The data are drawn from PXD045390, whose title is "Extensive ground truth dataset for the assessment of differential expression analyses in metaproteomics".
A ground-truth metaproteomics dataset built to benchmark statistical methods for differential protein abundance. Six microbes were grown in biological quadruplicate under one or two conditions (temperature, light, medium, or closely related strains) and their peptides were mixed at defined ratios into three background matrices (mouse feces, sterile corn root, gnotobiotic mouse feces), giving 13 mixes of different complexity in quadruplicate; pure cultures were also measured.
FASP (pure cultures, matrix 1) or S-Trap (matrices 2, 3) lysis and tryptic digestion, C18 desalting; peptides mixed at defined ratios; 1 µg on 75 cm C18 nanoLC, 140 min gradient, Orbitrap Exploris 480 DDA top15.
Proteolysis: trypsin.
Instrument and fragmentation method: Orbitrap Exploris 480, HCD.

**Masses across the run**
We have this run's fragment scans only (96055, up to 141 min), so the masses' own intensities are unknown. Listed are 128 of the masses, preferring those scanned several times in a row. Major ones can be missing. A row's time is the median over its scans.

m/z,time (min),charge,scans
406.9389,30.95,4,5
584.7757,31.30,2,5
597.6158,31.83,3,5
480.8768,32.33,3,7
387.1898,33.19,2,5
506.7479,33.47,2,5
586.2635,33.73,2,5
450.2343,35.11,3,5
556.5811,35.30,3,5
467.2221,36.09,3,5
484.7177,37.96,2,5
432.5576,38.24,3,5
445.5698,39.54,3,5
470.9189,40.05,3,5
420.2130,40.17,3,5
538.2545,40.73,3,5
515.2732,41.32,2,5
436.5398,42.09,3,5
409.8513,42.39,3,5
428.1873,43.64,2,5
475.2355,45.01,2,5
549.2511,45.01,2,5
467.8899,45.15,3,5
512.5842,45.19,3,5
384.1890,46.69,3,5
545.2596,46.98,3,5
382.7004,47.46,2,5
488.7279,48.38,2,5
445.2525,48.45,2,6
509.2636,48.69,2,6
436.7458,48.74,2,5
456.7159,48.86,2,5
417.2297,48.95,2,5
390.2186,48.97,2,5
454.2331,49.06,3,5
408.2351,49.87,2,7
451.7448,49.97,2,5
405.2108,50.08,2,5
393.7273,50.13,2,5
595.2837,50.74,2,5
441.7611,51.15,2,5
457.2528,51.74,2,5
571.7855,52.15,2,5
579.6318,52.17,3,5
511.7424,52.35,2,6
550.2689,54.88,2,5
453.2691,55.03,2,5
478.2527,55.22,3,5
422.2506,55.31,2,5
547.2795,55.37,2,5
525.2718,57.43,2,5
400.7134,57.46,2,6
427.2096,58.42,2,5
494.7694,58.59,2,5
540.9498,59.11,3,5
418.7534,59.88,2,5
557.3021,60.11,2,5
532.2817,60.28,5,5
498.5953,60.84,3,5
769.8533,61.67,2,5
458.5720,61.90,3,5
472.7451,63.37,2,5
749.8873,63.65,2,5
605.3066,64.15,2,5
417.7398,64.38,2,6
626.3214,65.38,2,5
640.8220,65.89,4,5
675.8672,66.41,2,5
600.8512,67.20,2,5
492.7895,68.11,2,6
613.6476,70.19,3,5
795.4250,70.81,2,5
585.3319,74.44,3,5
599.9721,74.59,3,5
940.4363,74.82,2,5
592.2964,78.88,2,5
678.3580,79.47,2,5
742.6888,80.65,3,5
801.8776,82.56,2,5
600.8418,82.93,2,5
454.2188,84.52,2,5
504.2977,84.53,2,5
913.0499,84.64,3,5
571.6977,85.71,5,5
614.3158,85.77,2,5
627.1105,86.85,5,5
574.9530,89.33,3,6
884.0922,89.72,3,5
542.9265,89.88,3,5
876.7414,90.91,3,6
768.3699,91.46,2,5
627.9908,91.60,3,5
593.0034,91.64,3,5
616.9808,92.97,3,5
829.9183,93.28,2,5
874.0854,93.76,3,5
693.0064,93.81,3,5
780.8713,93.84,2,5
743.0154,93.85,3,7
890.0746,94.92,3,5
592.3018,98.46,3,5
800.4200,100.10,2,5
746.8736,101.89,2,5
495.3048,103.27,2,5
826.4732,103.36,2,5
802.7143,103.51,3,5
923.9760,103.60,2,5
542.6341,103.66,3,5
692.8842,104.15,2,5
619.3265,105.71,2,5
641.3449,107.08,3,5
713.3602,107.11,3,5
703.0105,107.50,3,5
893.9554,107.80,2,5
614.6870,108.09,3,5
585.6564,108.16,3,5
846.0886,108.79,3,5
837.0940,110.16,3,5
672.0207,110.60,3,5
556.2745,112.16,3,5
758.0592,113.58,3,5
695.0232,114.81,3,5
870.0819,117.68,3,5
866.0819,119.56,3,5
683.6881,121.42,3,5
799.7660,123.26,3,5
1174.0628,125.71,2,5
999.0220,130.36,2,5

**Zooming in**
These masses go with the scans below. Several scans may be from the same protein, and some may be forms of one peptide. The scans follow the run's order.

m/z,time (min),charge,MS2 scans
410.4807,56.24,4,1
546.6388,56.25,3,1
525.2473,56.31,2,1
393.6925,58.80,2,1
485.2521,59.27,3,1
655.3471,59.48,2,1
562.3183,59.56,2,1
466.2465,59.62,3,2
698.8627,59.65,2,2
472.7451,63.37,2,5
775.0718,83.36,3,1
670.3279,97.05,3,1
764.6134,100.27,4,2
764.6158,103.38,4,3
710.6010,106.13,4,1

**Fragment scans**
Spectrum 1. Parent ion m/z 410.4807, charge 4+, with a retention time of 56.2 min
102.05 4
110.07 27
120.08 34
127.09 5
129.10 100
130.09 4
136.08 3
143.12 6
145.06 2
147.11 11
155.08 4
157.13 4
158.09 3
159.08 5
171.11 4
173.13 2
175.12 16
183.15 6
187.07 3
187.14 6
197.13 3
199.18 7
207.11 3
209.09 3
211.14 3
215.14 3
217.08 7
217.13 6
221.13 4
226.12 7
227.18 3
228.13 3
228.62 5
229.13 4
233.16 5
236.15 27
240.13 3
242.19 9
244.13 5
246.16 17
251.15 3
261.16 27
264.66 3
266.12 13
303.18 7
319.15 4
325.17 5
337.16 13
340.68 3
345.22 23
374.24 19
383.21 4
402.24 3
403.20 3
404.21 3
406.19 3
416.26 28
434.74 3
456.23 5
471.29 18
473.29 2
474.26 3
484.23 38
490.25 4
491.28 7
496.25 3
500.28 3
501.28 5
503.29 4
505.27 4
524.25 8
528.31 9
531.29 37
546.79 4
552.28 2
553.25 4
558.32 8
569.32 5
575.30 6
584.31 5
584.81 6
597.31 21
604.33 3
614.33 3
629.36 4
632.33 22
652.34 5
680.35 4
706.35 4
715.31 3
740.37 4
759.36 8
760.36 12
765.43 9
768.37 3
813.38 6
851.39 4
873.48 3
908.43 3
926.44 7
Proposed peptide: IKSGELHPFTGPINK isolated at M+1 (99%)
Protein: Basic membrane lipoprotein (bmpA, Q1MGQ4, Rhizobium johnstonii)
Identified fragments:
102.05	imm. E
110.07	imm. H
120.08	imm. F
129.10	y1-H2O
130.09	y1-NH3
147.11	y1
236.15	y4++
242.19	b2
244.13	y2-NH3
261.16	y2
264.66	y5++
374.24	y3
383.21	b7++
403.20	internal PFTG
471.29	y4
505.27	b9++
528.31	y5
546.79	b10-H2O++
575.30	b11-H2O++
584.31	b11++
584.81	b11++ isotope
629.36	y6
765.43	b7
873.48	y8

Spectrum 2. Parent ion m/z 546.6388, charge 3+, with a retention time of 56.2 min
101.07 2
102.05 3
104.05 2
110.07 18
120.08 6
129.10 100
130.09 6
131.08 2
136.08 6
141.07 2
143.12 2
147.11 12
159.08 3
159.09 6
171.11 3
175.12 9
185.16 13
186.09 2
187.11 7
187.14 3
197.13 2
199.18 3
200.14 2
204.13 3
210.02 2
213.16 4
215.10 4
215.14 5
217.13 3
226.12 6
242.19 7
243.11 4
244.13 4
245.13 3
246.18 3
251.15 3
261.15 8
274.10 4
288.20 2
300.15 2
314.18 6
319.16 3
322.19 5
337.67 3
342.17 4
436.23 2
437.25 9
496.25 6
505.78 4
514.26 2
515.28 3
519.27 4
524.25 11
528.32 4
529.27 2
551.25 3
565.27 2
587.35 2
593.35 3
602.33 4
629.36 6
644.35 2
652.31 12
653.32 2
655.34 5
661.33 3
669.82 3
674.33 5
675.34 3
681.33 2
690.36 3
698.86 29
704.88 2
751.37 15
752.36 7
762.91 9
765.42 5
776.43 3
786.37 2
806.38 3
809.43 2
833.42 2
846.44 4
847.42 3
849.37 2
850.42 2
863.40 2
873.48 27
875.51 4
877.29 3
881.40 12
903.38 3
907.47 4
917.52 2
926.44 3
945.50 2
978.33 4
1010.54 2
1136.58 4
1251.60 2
Proposed peptide: IKSGELHPFTGPINK (99%)
Protein: Basic membrane lipoprotein (bmpA, Q1MGQ4, Rhizobium johnstonii)
Identified fragments:
102.05	imm. E
110.07	imm. H
120.08	imm. F
129.10	y1-H2O
130.09	y1-NH3
131.08	y2++
147.11	y1
242.19	b2
244.13	y2-NH3
261.15	y2
274.10	internal SGE
300.15	internal GEL
437.25	y8++
505.78	y9++
515.28	b5
528.32	y5
629.36	y6
690.36	y13-NH3++
698.86	y13++
762.91	y14++
765.42	b7
776.43	y7
873.48	y8
1010.54	y9

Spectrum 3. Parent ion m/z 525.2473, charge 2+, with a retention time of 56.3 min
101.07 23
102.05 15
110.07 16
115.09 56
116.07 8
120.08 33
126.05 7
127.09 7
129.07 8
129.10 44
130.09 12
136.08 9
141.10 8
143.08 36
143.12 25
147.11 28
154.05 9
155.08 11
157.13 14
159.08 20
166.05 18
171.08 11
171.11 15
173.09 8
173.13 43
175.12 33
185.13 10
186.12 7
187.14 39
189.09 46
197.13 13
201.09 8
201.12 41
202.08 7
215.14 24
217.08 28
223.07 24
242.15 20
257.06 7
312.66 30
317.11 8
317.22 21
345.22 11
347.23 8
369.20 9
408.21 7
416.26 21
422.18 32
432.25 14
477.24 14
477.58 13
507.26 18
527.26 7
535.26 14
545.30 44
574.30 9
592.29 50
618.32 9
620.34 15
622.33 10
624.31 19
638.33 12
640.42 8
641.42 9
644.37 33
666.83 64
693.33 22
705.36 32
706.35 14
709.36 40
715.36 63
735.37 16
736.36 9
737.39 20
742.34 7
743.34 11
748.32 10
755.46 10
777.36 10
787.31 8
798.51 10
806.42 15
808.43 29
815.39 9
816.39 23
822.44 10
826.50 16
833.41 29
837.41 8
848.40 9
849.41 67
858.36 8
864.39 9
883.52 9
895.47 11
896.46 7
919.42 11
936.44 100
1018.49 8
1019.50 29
Proposed peptide: SEQSWDGLK (90%)
Protein: Basic membrane lipoprotein (bmpA, Q1MGQ4, Rhizobium johnstonii)
Identified fragments:
101.07	imm. Q
102.05	imm. E
129.10	y1-H2O
130.09	y1-NH3
147.11	y1
189.09	a2
217.08	b2
317.22	y3
408.21	y7-H2O++
618.32	y5
705.36	y6
816.39	y7-NH3
833.41	y7
Likely co-fragmented peptide: VANSDEGNAAVEAAVR/3 at m/z 524.92, with b2 171.11, y1 175.12, y3 345.22, y4 416.26, y5 545.30, y6 644.37, b9 858.36

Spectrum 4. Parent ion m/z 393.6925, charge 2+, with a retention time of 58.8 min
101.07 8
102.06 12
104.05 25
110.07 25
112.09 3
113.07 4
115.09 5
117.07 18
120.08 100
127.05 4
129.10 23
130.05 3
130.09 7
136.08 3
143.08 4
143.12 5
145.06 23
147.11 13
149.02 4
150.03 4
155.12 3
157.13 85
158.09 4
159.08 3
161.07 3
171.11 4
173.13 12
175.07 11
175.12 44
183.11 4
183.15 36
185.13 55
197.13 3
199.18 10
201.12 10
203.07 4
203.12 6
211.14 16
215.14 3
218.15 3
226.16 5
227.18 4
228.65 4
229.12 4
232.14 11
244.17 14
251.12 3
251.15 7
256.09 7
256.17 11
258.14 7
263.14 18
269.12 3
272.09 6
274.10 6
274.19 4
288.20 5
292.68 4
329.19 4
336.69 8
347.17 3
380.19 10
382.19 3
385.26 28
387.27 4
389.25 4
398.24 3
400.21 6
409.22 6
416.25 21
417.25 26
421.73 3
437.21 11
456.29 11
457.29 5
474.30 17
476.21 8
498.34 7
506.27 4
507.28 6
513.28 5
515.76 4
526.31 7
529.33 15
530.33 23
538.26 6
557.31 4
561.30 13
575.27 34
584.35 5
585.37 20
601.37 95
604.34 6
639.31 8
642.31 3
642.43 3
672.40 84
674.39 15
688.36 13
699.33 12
Proposed peptide: not identified

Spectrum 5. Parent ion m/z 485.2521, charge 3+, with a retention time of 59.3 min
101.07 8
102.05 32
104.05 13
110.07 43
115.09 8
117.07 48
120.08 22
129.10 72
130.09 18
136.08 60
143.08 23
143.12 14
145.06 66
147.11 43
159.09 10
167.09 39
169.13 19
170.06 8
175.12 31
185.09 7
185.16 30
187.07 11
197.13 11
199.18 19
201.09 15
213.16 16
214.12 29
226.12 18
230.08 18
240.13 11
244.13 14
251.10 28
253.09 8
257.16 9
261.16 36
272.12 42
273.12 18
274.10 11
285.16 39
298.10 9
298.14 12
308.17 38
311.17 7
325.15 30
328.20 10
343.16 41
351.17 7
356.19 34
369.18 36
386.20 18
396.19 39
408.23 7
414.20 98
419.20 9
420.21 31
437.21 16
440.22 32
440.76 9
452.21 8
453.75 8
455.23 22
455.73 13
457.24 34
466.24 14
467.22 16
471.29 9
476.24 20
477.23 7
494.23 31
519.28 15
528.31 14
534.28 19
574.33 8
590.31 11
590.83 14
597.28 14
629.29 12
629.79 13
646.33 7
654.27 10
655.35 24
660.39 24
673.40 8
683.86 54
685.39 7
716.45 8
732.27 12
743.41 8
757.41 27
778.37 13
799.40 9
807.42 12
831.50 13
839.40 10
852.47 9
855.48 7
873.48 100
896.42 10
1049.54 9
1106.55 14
Compared with scan 2, this peptide measures about 184.16 Da lighter. The peaks in common include that scan's y1, y2, y5 and y8.
Proposed peptide: SGELH(+57.02)PFTGPINK (90%)
Protein: Basic membrane lipoprotein (bmpA, Q1MGQ4, Rhizobium johnstonii)
Identified fragments:
102.05	imm. E
110.07	imm. H
117.07	a2
120.08	imm. F
129.10	y1-H2O
130.09	y1-NH3
145.06	b2
147.11	y1
244.13	y2-NH3
261.16	y2
369.18	b4-H2O
419.20	internal ELH(+57.02)-H2O
437.21	internal ELH(+57.02)
471.29	y4
494.23	internal GELH(+57.02)
528.31	y5
534.28	y9++
590.83	y10++
655.35	y11++
683.86	y12++
855.48	y8-H2O
873.48	y8

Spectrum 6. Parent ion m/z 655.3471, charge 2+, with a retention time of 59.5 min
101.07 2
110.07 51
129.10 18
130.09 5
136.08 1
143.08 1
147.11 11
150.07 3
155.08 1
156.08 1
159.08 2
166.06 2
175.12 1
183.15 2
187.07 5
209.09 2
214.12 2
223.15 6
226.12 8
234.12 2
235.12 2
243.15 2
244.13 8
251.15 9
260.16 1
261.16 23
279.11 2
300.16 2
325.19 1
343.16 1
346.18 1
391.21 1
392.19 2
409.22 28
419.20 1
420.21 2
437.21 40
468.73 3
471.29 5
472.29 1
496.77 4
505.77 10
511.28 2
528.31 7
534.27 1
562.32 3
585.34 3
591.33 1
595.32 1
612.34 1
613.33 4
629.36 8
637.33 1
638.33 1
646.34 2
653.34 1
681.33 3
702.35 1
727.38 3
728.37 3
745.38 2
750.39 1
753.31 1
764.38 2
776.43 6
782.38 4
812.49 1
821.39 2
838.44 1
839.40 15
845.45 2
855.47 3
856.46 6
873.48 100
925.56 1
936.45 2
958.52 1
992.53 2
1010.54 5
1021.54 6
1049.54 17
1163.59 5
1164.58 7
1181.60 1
Compared with scan 5, the neutral mass is about 144.05 Da lighter. The peaks in common include scan 5's y1, y2, y4, y5 and y8.
Proposed peptide: GELHPFTGPINK (99%)
Protein: Basic membrane lipoprotein (bmpA, Q1MGQ4, Rhizobium johnstonii)
Identified fragments:
110.07	imm. H
129.10	y1-H2O
130.09	y1-NH3
147.11	y1
155.08	internal GP
159.08	a2
187.07	b2
223.15	internal LH-CO
235.12	internal HP
243.15	y2-H2O
244.13	y2-NH3
251.15	internal LH
261.16	y2
300.16	b3
325.19	internal PIN
346.18	internal PFT
409.22	a4
419.20	b4-H2O
420.21	b8++
437.21	b4
468.73	b9++
471.29	y4
496.77	y9-H2O++
505.77	y9++
511.28	y5-NH3
528.31	y5
534.27	b5
562.32	y10++
612.34	y6-NH3
613.33	internal PFTGPI
629.36	y6
646.34	precursor-H2O++
653.34	a6
681.33	b6
764.38	b7-H2O
776.43	y7
782.38	b7
821.39	b8-H2O
839.40	b8
855.47	y8-H2O
856.46	y8-NH3
873.48	y8
936.45	b9
992.53	y9-H2O
1010.54	y9
1021.54	a10
1049.54	b10
1163.59	b11

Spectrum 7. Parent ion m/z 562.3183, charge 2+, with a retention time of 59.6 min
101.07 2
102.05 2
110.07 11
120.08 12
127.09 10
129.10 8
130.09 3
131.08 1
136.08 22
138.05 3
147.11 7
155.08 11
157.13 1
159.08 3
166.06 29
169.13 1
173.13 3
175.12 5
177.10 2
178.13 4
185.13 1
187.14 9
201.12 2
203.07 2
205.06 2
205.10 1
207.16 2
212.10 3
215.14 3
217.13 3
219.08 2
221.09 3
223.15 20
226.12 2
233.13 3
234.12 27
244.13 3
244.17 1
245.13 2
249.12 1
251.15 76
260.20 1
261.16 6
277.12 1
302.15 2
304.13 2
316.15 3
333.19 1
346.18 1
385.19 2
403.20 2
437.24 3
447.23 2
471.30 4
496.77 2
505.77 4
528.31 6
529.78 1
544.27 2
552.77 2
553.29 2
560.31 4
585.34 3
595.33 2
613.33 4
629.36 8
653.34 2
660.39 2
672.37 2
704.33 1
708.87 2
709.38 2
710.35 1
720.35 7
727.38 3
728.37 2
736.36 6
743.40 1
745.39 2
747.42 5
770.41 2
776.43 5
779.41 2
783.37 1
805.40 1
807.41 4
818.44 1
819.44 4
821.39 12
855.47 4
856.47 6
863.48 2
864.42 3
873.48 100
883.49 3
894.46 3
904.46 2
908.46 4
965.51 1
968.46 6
Compared with scan 6, this peptide measures about 186.06 Da lighter. Recurring here: that scan's y1, y2, y4, y5, y6, y7, y8 and y9++. Moved by the same mass: scan 6's b4 to 251.15 (b2 here), b8 to 653.34 (b6 here), b10 to 863.48 (b8 here).
Proposed peptide: LHPFTGPINK (99%)
Protein: Basic membrane lipoprotein (bmpA, Q1MGQ4, Rhizobium johnstonii)
Identified fragments:
110.07	imm. H
120.08	imm. F
127.09	internal GP-CO
129.10	y1-H2O
130.09	y1-NH3
131.08	internal TG-CO
147.11	y1
155.08	internal GP
159.08	internal TG
217.13	internal PF-CO
223.15	a2
244.13	y2-NH3
245.13	internal PF
249.12	internal FT
251.15	b2
261.16	y2
346.18	internal PFT
403.20	internal PFTG
437.24	y8++
471.30	y4
496.77	y9-H2O++
505.77	y9++
528.31	y5
613.33	internal PFTGPI
629.36	y6
653.34	b6
776.43	y7
855.47	y8-H2O
863.48	b8
873.48	y8

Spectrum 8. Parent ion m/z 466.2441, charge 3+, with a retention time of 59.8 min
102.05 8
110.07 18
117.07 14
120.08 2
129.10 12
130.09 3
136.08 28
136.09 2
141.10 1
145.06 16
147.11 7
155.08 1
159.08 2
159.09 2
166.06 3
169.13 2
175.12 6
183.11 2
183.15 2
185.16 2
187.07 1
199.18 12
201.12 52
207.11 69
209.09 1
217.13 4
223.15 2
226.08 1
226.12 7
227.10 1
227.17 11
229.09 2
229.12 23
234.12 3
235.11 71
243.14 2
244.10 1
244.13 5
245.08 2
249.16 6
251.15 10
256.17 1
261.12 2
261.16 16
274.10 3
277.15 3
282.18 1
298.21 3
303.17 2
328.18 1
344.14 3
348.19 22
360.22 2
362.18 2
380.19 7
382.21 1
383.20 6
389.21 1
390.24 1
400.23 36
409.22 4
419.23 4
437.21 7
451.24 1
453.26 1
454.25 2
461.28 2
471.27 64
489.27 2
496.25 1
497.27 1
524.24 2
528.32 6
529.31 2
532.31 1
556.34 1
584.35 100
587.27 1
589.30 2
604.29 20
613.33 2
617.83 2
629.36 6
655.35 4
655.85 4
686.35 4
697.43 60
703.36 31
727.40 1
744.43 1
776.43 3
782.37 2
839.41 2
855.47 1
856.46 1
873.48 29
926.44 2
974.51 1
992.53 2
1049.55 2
Relative to scan 5, the neutral mass is about 57.02 Da lighter. Recurring here: that scan's b2, y1, y2, y5 and y8. Moved by the same mass, divided by the ion's charge: that scan's y12++ to 655.35.
Proposed peptide: SGELHPFTGPINK (99%)
Protein: Basic membrane lipoprotein (bmpA, Q1MGQ4, Rhizobium johnstonii)
Identified fragments:
102.05	imm. E
110.07	imm. H
117.07	a2
120.08	imm. F
129.10	y1-H2O
130.09	y1-NH3
145.06	b2
147.11	y1
243.14	y2-H2O
244.13	y2-NH3
261.16	y2
274.10	b3
496.25	a5
524.24	b5
528.32	y5
617.83	y11-H2O++
629.36	y6
655.35	y12++
655.85	y12++ isotope
776.43	y7
855.47	y8-H2O
856.46	y8-NH3
873.48	y8
926.44	b9
992.53	y9-H2O
Likely co-fragmented peptide: AYILAPQR/2 at m/z 466.27, with y1 175.12, b2 235.11, b3 348.19, y3 400.23, b4 461.28, y4 471.27, b5 532.31, y5 584.35, y6 697.43

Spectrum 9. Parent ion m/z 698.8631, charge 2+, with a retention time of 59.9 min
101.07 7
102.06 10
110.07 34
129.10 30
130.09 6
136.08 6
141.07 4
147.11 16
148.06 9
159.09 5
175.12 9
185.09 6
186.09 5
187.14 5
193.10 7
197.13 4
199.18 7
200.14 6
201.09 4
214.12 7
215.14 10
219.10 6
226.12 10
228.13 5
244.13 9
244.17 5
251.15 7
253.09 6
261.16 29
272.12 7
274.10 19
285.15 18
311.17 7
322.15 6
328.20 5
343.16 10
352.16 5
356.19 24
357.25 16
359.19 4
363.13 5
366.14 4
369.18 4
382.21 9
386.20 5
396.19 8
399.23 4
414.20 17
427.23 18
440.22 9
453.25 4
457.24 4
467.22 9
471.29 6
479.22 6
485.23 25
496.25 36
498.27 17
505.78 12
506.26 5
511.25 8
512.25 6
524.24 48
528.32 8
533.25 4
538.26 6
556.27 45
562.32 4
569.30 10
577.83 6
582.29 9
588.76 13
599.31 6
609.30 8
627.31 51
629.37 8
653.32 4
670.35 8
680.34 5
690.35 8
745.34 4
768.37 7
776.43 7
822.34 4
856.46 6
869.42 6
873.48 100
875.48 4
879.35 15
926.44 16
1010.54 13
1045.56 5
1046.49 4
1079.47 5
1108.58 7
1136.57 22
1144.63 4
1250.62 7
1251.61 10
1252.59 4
The same neutral mass as scan 8, in a different charge state and at about the same time. Recurring here: that scan's b5, b9, y1, y2, y5, y6, y7 and y8.
Proposed peptide: SGELHPFTGPINK (99%)
Protein: Basic membrane lipoprotein (bmpA, Q1MGQ4, Rhizobium johnstonii)
Identified fragments:
102.06	imm. E
110.07	imm. H
129.10	y1-H2O
130.09	y1-NH3
147.11	y1
244.13	y2-NH3
261.16	y2
274.10	b3
369.18	b4-H2O
382.21	internal GPIN
471.29	y4
496.25	a5
505.78	y9++
512.25	b10++
524.24	b5
528.32	y5
562.32	y10++
629.37	y6
690.35	precursor-NH3++
768.37	b7
776.43	y7
856.46	y8-NH3
869.42	b8
873.48	y8
926.44	b9
1010.54	y9
1108.58	a11
1136.57	b11
1250.62	b12
1251.61	b12 isotope

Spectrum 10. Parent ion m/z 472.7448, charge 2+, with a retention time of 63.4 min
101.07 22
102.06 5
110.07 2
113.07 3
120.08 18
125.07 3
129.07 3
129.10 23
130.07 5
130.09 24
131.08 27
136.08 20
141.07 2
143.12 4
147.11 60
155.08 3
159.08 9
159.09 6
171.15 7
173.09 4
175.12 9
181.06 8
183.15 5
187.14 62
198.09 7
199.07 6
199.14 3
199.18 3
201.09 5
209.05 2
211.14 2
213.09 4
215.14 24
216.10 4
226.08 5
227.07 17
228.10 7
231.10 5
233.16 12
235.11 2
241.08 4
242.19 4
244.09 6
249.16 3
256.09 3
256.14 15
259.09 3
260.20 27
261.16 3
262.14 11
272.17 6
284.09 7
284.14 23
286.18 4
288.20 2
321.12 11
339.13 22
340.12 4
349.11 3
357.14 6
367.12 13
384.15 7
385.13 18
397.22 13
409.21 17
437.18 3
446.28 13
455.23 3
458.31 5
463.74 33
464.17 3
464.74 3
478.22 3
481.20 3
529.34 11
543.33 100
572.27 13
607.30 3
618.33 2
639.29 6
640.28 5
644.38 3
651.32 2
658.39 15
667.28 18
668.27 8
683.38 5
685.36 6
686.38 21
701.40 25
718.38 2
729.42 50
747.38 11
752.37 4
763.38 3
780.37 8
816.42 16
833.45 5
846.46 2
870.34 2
Proposed peptide: QDGTPWLK (99%)
Protein: Basic membrane lipoprotein (bmpA, Q1MGQ4, Rhizobium johnstonii)
Identified fragments:
101.07	a1
129.10	y1-H2O
130.09	y1-NH3
131.08	internal GT-CO
141.07	internal GT-H2O
147.11	y1
159.08	internal GT
159.09	imm. W
216.10	a2
226.08	b2-H2O
227.07	b2-NH3
242.19	y2-H2O
244.09	b2
256.14	internal PW-CO
260.20	y2
272.17	y4++
284.09	b3-NH3
284.14	internal PW
384.15	b4-H2O
385.13	b4-NH3
397.22	internal PWL
446.28	y3
463.74	precursor-H2O++
481.20	b5-H2O
543.33	y4
644.38	y5
667.28	b6-H2O
668.27	b6-NH3
701.40	y6
780.37	b7-H2O
816.42	y7
Likely co-fragmented peptide: TLAEAGIIR/2 at m/z 472.28, with y1 175.12, b2 215.14, b3 286.18, y2 288.20, y4 458.31, y5 529.34, y6 658.39, y7 729.42

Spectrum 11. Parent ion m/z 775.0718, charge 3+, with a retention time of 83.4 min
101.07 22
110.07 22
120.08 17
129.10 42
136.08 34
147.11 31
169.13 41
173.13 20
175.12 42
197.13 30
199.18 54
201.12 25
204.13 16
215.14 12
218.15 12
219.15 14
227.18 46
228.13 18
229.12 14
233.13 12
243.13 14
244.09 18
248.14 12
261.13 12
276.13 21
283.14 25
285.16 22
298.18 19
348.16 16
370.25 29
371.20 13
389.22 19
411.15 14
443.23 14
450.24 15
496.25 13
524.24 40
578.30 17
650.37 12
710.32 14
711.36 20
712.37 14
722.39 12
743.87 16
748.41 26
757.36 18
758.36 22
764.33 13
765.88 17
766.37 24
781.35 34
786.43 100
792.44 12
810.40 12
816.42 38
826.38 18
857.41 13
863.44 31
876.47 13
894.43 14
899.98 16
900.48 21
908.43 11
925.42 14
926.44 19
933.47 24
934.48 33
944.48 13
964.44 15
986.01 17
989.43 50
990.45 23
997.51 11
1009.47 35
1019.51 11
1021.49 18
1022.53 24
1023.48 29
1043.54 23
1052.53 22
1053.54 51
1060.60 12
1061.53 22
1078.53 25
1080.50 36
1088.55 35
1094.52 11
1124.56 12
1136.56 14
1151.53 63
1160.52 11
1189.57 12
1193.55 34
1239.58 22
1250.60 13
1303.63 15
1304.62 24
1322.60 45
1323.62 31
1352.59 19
Proposed peptide: SGELHPFTGPINKQDGTPWLK isolated at M+1 (70%)
Protein: Basic membrane lipoprotein (bmpA, Q1MGQ4, Rhizobium johnstonii), if the peptide is right
Identified fragments:
101.07	imm. Q
110.07	imm. H
120.08	imm. F
129.10	y1-H2O
147.11	y1
496.25	a5
524.24	b5
816.42	y7
899.98	y16++
908.43	b9-H2O
926.44	b9
944.48	y8
1023.48	b10
1088.55	b20++
1136.56	b11
1250.60	b12

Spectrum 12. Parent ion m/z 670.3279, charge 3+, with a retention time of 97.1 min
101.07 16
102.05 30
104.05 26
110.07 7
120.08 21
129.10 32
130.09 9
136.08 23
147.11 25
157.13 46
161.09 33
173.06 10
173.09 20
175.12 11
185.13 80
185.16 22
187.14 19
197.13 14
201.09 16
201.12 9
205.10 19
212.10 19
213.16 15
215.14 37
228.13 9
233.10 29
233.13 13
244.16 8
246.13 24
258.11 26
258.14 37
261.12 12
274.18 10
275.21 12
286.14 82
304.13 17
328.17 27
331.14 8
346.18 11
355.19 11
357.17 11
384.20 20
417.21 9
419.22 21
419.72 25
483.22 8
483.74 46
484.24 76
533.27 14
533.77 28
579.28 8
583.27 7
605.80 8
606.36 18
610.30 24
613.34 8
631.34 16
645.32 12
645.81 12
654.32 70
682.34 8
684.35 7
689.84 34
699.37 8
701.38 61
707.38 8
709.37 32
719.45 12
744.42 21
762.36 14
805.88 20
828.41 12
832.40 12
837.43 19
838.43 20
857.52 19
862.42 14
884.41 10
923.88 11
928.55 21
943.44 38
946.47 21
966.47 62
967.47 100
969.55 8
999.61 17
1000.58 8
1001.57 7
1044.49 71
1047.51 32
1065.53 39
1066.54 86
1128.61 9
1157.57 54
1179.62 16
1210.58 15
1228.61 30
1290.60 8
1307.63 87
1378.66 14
Proposed peptide: DGILTMAPYTNMPDDVKK (99%)
Protein: Basic membrane lipoprotein (bmpA, Q1MGQ4, Rhizobium johnstonii)
Identified fragments:
104.05	imm. M
129.10	y1-H2O
130.09	y1-NH3
136.08	imm. Y
147.11	y1
173.06	b2
258.14	a3
275.21	y2
286.14	b3
304.13	internal TMA
328.17	internal LTM-H2O
346.18	internal LTM
417.21	internal LTMA
645.32	y11-H2O++
654.32	y11++
689.84	y12++
701.38	y6
805.88	y14++
862.42	y15++
946.47	y8
1047.51	y9
1210.58	y10
1307.63	y11
1378.66	y12
Likely co-fragmented peptide: HFVPEVQEVIAA/2 at m/z 669.86, with y2 161.09, y3 274.18, b3 384.20, b5 610.30, b6 709.37, b7 837.43, b8 966.47, b9 1065.53

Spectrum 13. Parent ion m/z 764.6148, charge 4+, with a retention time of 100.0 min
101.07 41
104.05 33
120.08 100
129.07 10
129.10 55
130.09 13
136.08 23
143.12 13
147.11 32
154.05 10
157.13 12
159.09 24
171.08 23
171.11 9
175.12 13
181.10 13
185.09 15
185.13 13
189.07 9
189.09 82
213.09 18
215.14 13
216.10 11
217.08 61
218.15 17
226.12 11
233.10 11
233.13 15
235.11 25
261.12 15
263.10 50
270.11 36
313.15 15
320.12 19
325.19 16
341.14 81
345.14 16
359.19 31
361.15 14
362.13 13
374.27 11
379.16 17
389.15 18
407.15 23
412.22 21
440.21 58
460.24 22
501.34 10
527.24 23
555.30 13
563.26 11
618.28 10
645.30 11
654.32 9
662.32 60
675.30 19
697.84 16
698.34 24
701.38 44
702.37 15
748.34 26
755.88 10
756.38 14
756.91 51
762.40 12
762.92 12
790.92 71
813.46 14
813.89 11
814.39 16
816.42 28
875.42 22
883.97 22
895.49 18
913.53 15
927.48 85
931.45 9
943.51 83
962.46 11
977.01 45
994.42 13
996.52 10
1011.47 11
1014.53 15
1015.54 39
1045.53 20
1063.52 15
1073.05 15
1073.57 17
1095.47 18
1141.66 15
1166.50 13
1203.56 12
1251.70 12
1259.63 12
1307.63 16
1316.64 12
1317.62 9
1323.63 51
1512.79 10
Proposed peptide: SEQSWDGLKDGILTMAPYTNM(+15.99)PDDVKK (90%)
Protein: Basic membrane lipoprotein (bmpA, Q1MGQ4, Rhizobium johnstonii)
Identified fragments:
101.07	imm. Q
104.05	imm. M
129.10	y1-H2O
130.09	y1-NH3
136.08	imm. Y
147.11	y1
159.09	imm. W
189.09	a2
217.08	b2
345.14	b3
361.15	internal YTN-H2O
374.27	y3
379.16	internal YTN
389.15	internal SWD
662.32	y11++
697.84	y12++
698.34	y12++ isotope
701.38	y6
813.89	y14++
875.42	y23+++
962.46	y8
1063.52	y9
1259.63	y11-CH4SO
1316.64	b12
1323.63	y11
Likely co-fragmented peptide: DPGAVSWGGGSAGGTDHIAVGLIAK/3 at m/z 765.06, with b2 213.09, y2 218.15, b3 270.11, b4 341.14, b5 440.21, y5 501.34, y13 1251.70

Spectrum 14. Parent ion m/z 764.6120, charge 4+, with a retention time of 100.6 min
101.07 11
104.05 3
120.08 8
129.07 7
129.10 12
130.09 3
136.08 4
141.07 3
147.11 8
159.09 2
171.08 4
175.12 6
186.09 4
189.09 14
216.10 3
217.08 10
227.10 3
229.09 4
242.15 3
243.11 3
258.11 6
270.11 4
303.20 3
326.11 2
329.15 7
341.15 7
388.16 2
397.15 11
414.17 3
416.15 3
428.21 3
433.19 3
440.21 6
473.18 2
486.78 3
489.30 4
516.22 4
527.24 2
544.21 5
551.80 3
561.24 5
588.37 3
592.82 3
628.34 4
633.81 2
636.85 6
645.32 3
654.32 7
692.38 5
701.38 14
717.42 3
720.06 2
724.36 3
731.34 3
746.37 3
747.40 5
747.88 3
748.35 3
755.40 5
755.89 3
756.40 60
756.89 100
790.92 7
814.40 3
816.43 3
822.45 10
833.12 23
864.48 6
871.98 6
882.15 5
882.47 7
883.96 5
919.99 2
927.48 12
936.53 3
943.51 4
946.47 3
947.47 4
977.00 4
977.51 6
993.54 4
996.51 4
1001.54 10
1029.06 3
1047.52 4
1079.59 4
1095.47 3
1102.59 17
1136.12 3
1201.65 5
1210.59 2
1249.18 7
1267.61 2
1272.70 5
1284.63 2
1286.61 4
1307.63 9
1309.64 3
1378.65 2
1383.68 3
Same precursor as scan 13. A modification may sit on another residue here, which would move the fragments between the two sites. The peaks in common include scan 13's b2, y1 and y6.
Proposed peptide: SEQSWDGLKDGILTM(+15.99)APYTNMPDDVKK (90%)
Protein: Basic membrane lipoprotein (bmpA, Q1MGQ4, Rhizobium johnstonii)
Identified fragments:
101.07	imm. Q
104.05	imm. M
129.10	y1-H2O
130.09	y1-NH3
136.08	imm. Y
147.11	y1
159.09	imm. W
189.09	a2
217.08	b2
414.17	b4-H2O
489.30	y4
645.32	y11-H2O++
654.32	y11++
701.38	y6
946.47	y8
947.47	y8 isotope
1047.52	y9
1210.59	y10
1307.63	y11
1378.65	y12

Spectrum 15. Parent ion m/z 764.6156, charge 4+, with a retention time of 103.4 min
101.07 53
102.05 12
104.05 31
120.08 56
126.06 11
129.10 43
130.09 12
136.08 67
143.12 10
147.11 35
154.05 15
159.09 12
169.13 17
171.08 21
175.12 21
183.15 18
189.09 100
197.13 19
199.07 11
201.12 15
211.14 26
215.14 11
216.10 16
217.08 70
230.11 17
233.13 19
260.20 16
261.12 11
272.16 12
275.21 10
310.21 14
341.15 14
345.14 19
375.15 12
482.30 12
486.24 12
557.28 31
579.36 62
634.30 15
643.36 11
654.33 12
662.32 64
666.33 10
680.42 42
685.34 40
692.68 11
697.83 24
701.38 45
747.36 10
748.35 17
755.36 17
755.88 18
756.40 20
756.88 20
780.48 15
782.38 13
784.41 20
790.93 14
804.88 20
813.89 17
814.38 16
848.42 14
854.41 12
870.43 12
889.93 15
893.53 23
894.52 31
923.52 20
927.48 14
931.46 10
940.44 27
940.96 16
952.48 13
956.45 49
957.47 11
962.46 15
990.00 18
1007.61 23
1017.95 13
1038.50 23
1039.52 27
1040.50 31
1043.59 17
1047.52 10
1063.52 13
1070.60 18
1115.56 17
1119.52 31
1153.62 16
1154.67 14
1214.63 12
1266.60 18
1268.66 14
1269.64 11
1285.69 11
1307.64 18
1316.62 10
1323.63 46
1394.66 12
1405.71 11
The same precursor as scan 13, but 3 min later. The peaks in common include that scan's y1, y6, y8, y9, y11, y11++, y12++ and y14++.
Proposed peptide: SEQSWDGLKDGILTMAPYTNM(+15.99)PDDVKK (90%)
Protein: Basic membrane lipoprotein (bmpA, Q1MGQ4, Rhizobium johnstonii)
Identified fragments:
101.07	imm. Q
102.05	imm. E
104.05	imm. M
129.10	y1-H2O
130.09	y1-NH3
136.08	imm. Y
147.11	y1
159.09	imm. W
189.09	a2
199.07	b2-H2O
217.08	b2
275.21	y2
345.14	b3
662.32	y11++
697.83	y12++
701.38	y6
756.88	b14-H2O++
804.88	y14-H2O++
813.89	y14++
848.42	y7
870.43	y15++
962.46	y8
1038.50	b19-H2O++
1047.52	b19++
1063.52	y9
1316.62	b12
1323.63	y11
1394.66	y12

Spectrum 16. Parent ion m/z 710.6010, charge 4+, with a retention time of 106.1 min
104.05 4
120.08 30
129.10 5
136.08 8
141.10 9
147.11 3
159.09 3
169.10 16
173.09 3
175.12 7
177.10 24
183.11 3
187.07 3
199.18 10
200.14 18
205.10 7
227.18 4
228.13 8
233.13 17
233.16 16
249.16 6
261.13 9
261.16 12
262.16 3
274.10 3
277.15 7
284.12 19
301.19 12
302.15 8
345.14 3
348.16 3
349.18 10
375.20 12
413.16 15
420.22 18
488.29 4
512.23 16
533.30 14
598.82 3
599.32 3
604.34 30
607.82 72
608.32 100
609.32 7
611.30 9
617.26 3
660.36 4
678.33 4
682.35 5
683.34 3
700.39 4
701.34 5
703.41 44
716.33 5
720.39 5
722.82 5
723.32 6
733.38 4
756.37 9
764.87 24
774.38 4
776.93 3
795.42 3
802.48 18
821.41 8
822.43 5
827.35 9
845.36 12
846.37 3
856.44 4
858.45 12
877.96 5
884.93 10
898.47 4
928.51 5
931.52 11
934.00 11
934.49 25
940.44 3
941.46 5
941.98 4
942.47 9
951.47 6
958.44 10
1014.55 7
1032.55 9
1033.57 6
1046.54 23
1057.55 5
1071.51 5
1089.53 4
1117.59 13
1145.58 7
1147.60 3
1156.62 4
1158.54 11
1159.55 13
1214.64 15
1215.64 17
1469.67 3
Proposed peptide: AGEKADDGTLLGMNFYVEGVDDKLPGK (90%)
Protein: Basic membrane lipoprotein (bmpA, Q1MGQ4, Rhizobium johnstonii)
Identified fragments:
104.05	imm. M
120.08	imm. F
129.10	y1-H2O
136.08	imm. Y
147.11	y1
301.19	y3
827.35	b9-H2O
845.36	b9
884.93	y16++
928.51	y9
940.44	b10-H2O
941.46	y17++
958.44	b10
1057.55	y10
1156.62	y11
Likely co-fragmented peptide: GFPADEVVALASSR/2 at m/z 709.87, with y1 175.12, b2 205.10, b3 302.15, y3 349.18, y4 420.22, y5 533.30, y6 604.34, b6 617.26, y7 703.41, b7 716.33, y8 802.48, y9 931.52, y10 1046.54, y12 1214.64

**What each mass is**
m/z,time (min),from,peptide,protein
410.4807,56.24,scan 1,IKSGELHPFTGPINK isolated at M+1,bmpA
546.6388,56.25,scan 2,IKSGELHPFTGPINK,bmpA
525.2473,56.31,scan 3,SEQSWDGLK,bmpA
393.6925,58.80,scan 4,unknown,-
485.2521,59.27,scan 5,SGELH(+57.02)PFTGPINK,bmpA
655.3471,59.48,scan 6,GELHPFTGPINK,bmpA
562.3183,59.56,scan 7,LHPFTGPINK,bmpA
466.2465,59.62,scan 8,SGELHPFTGPINK,bmpA
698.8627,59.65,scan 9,SGELHPFTGPINK,bmpA
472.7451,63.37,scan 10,QDGTPWLK,bmpA
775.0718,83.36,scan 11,SGELHPFTGPINKQDGTPWLK isolated at M+1 (uncertain),"bmpA, if the peptide is right"
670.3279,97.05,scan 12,DGILTMAPYTNMPDDVKK,bmpA
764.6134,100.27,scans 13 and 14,SEQSWDGLKDGILTMAPYTNM(+15.99)PDDVKK,bmpA
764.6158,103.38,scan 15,SEQSWDGLKDGILTMAPYTNM(+15.99)PDDVKK,bmpA
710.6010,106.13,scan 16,AGEKADDGTLLGMNFYVEGVDDKLPGK,bmpA

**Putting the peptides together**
- Scans 1, 2, 3, 5, 6, 7, 8, 9, 10, 12, 13, 14, 15 and 16: 9 peptides of Basic membrane lipoprotein (bmpA, Q1MGQ4, Rhizobium johnstonii). These scans cover residues 274-300 and 309-358 of its 358 residues. Scan 11 may belong here too.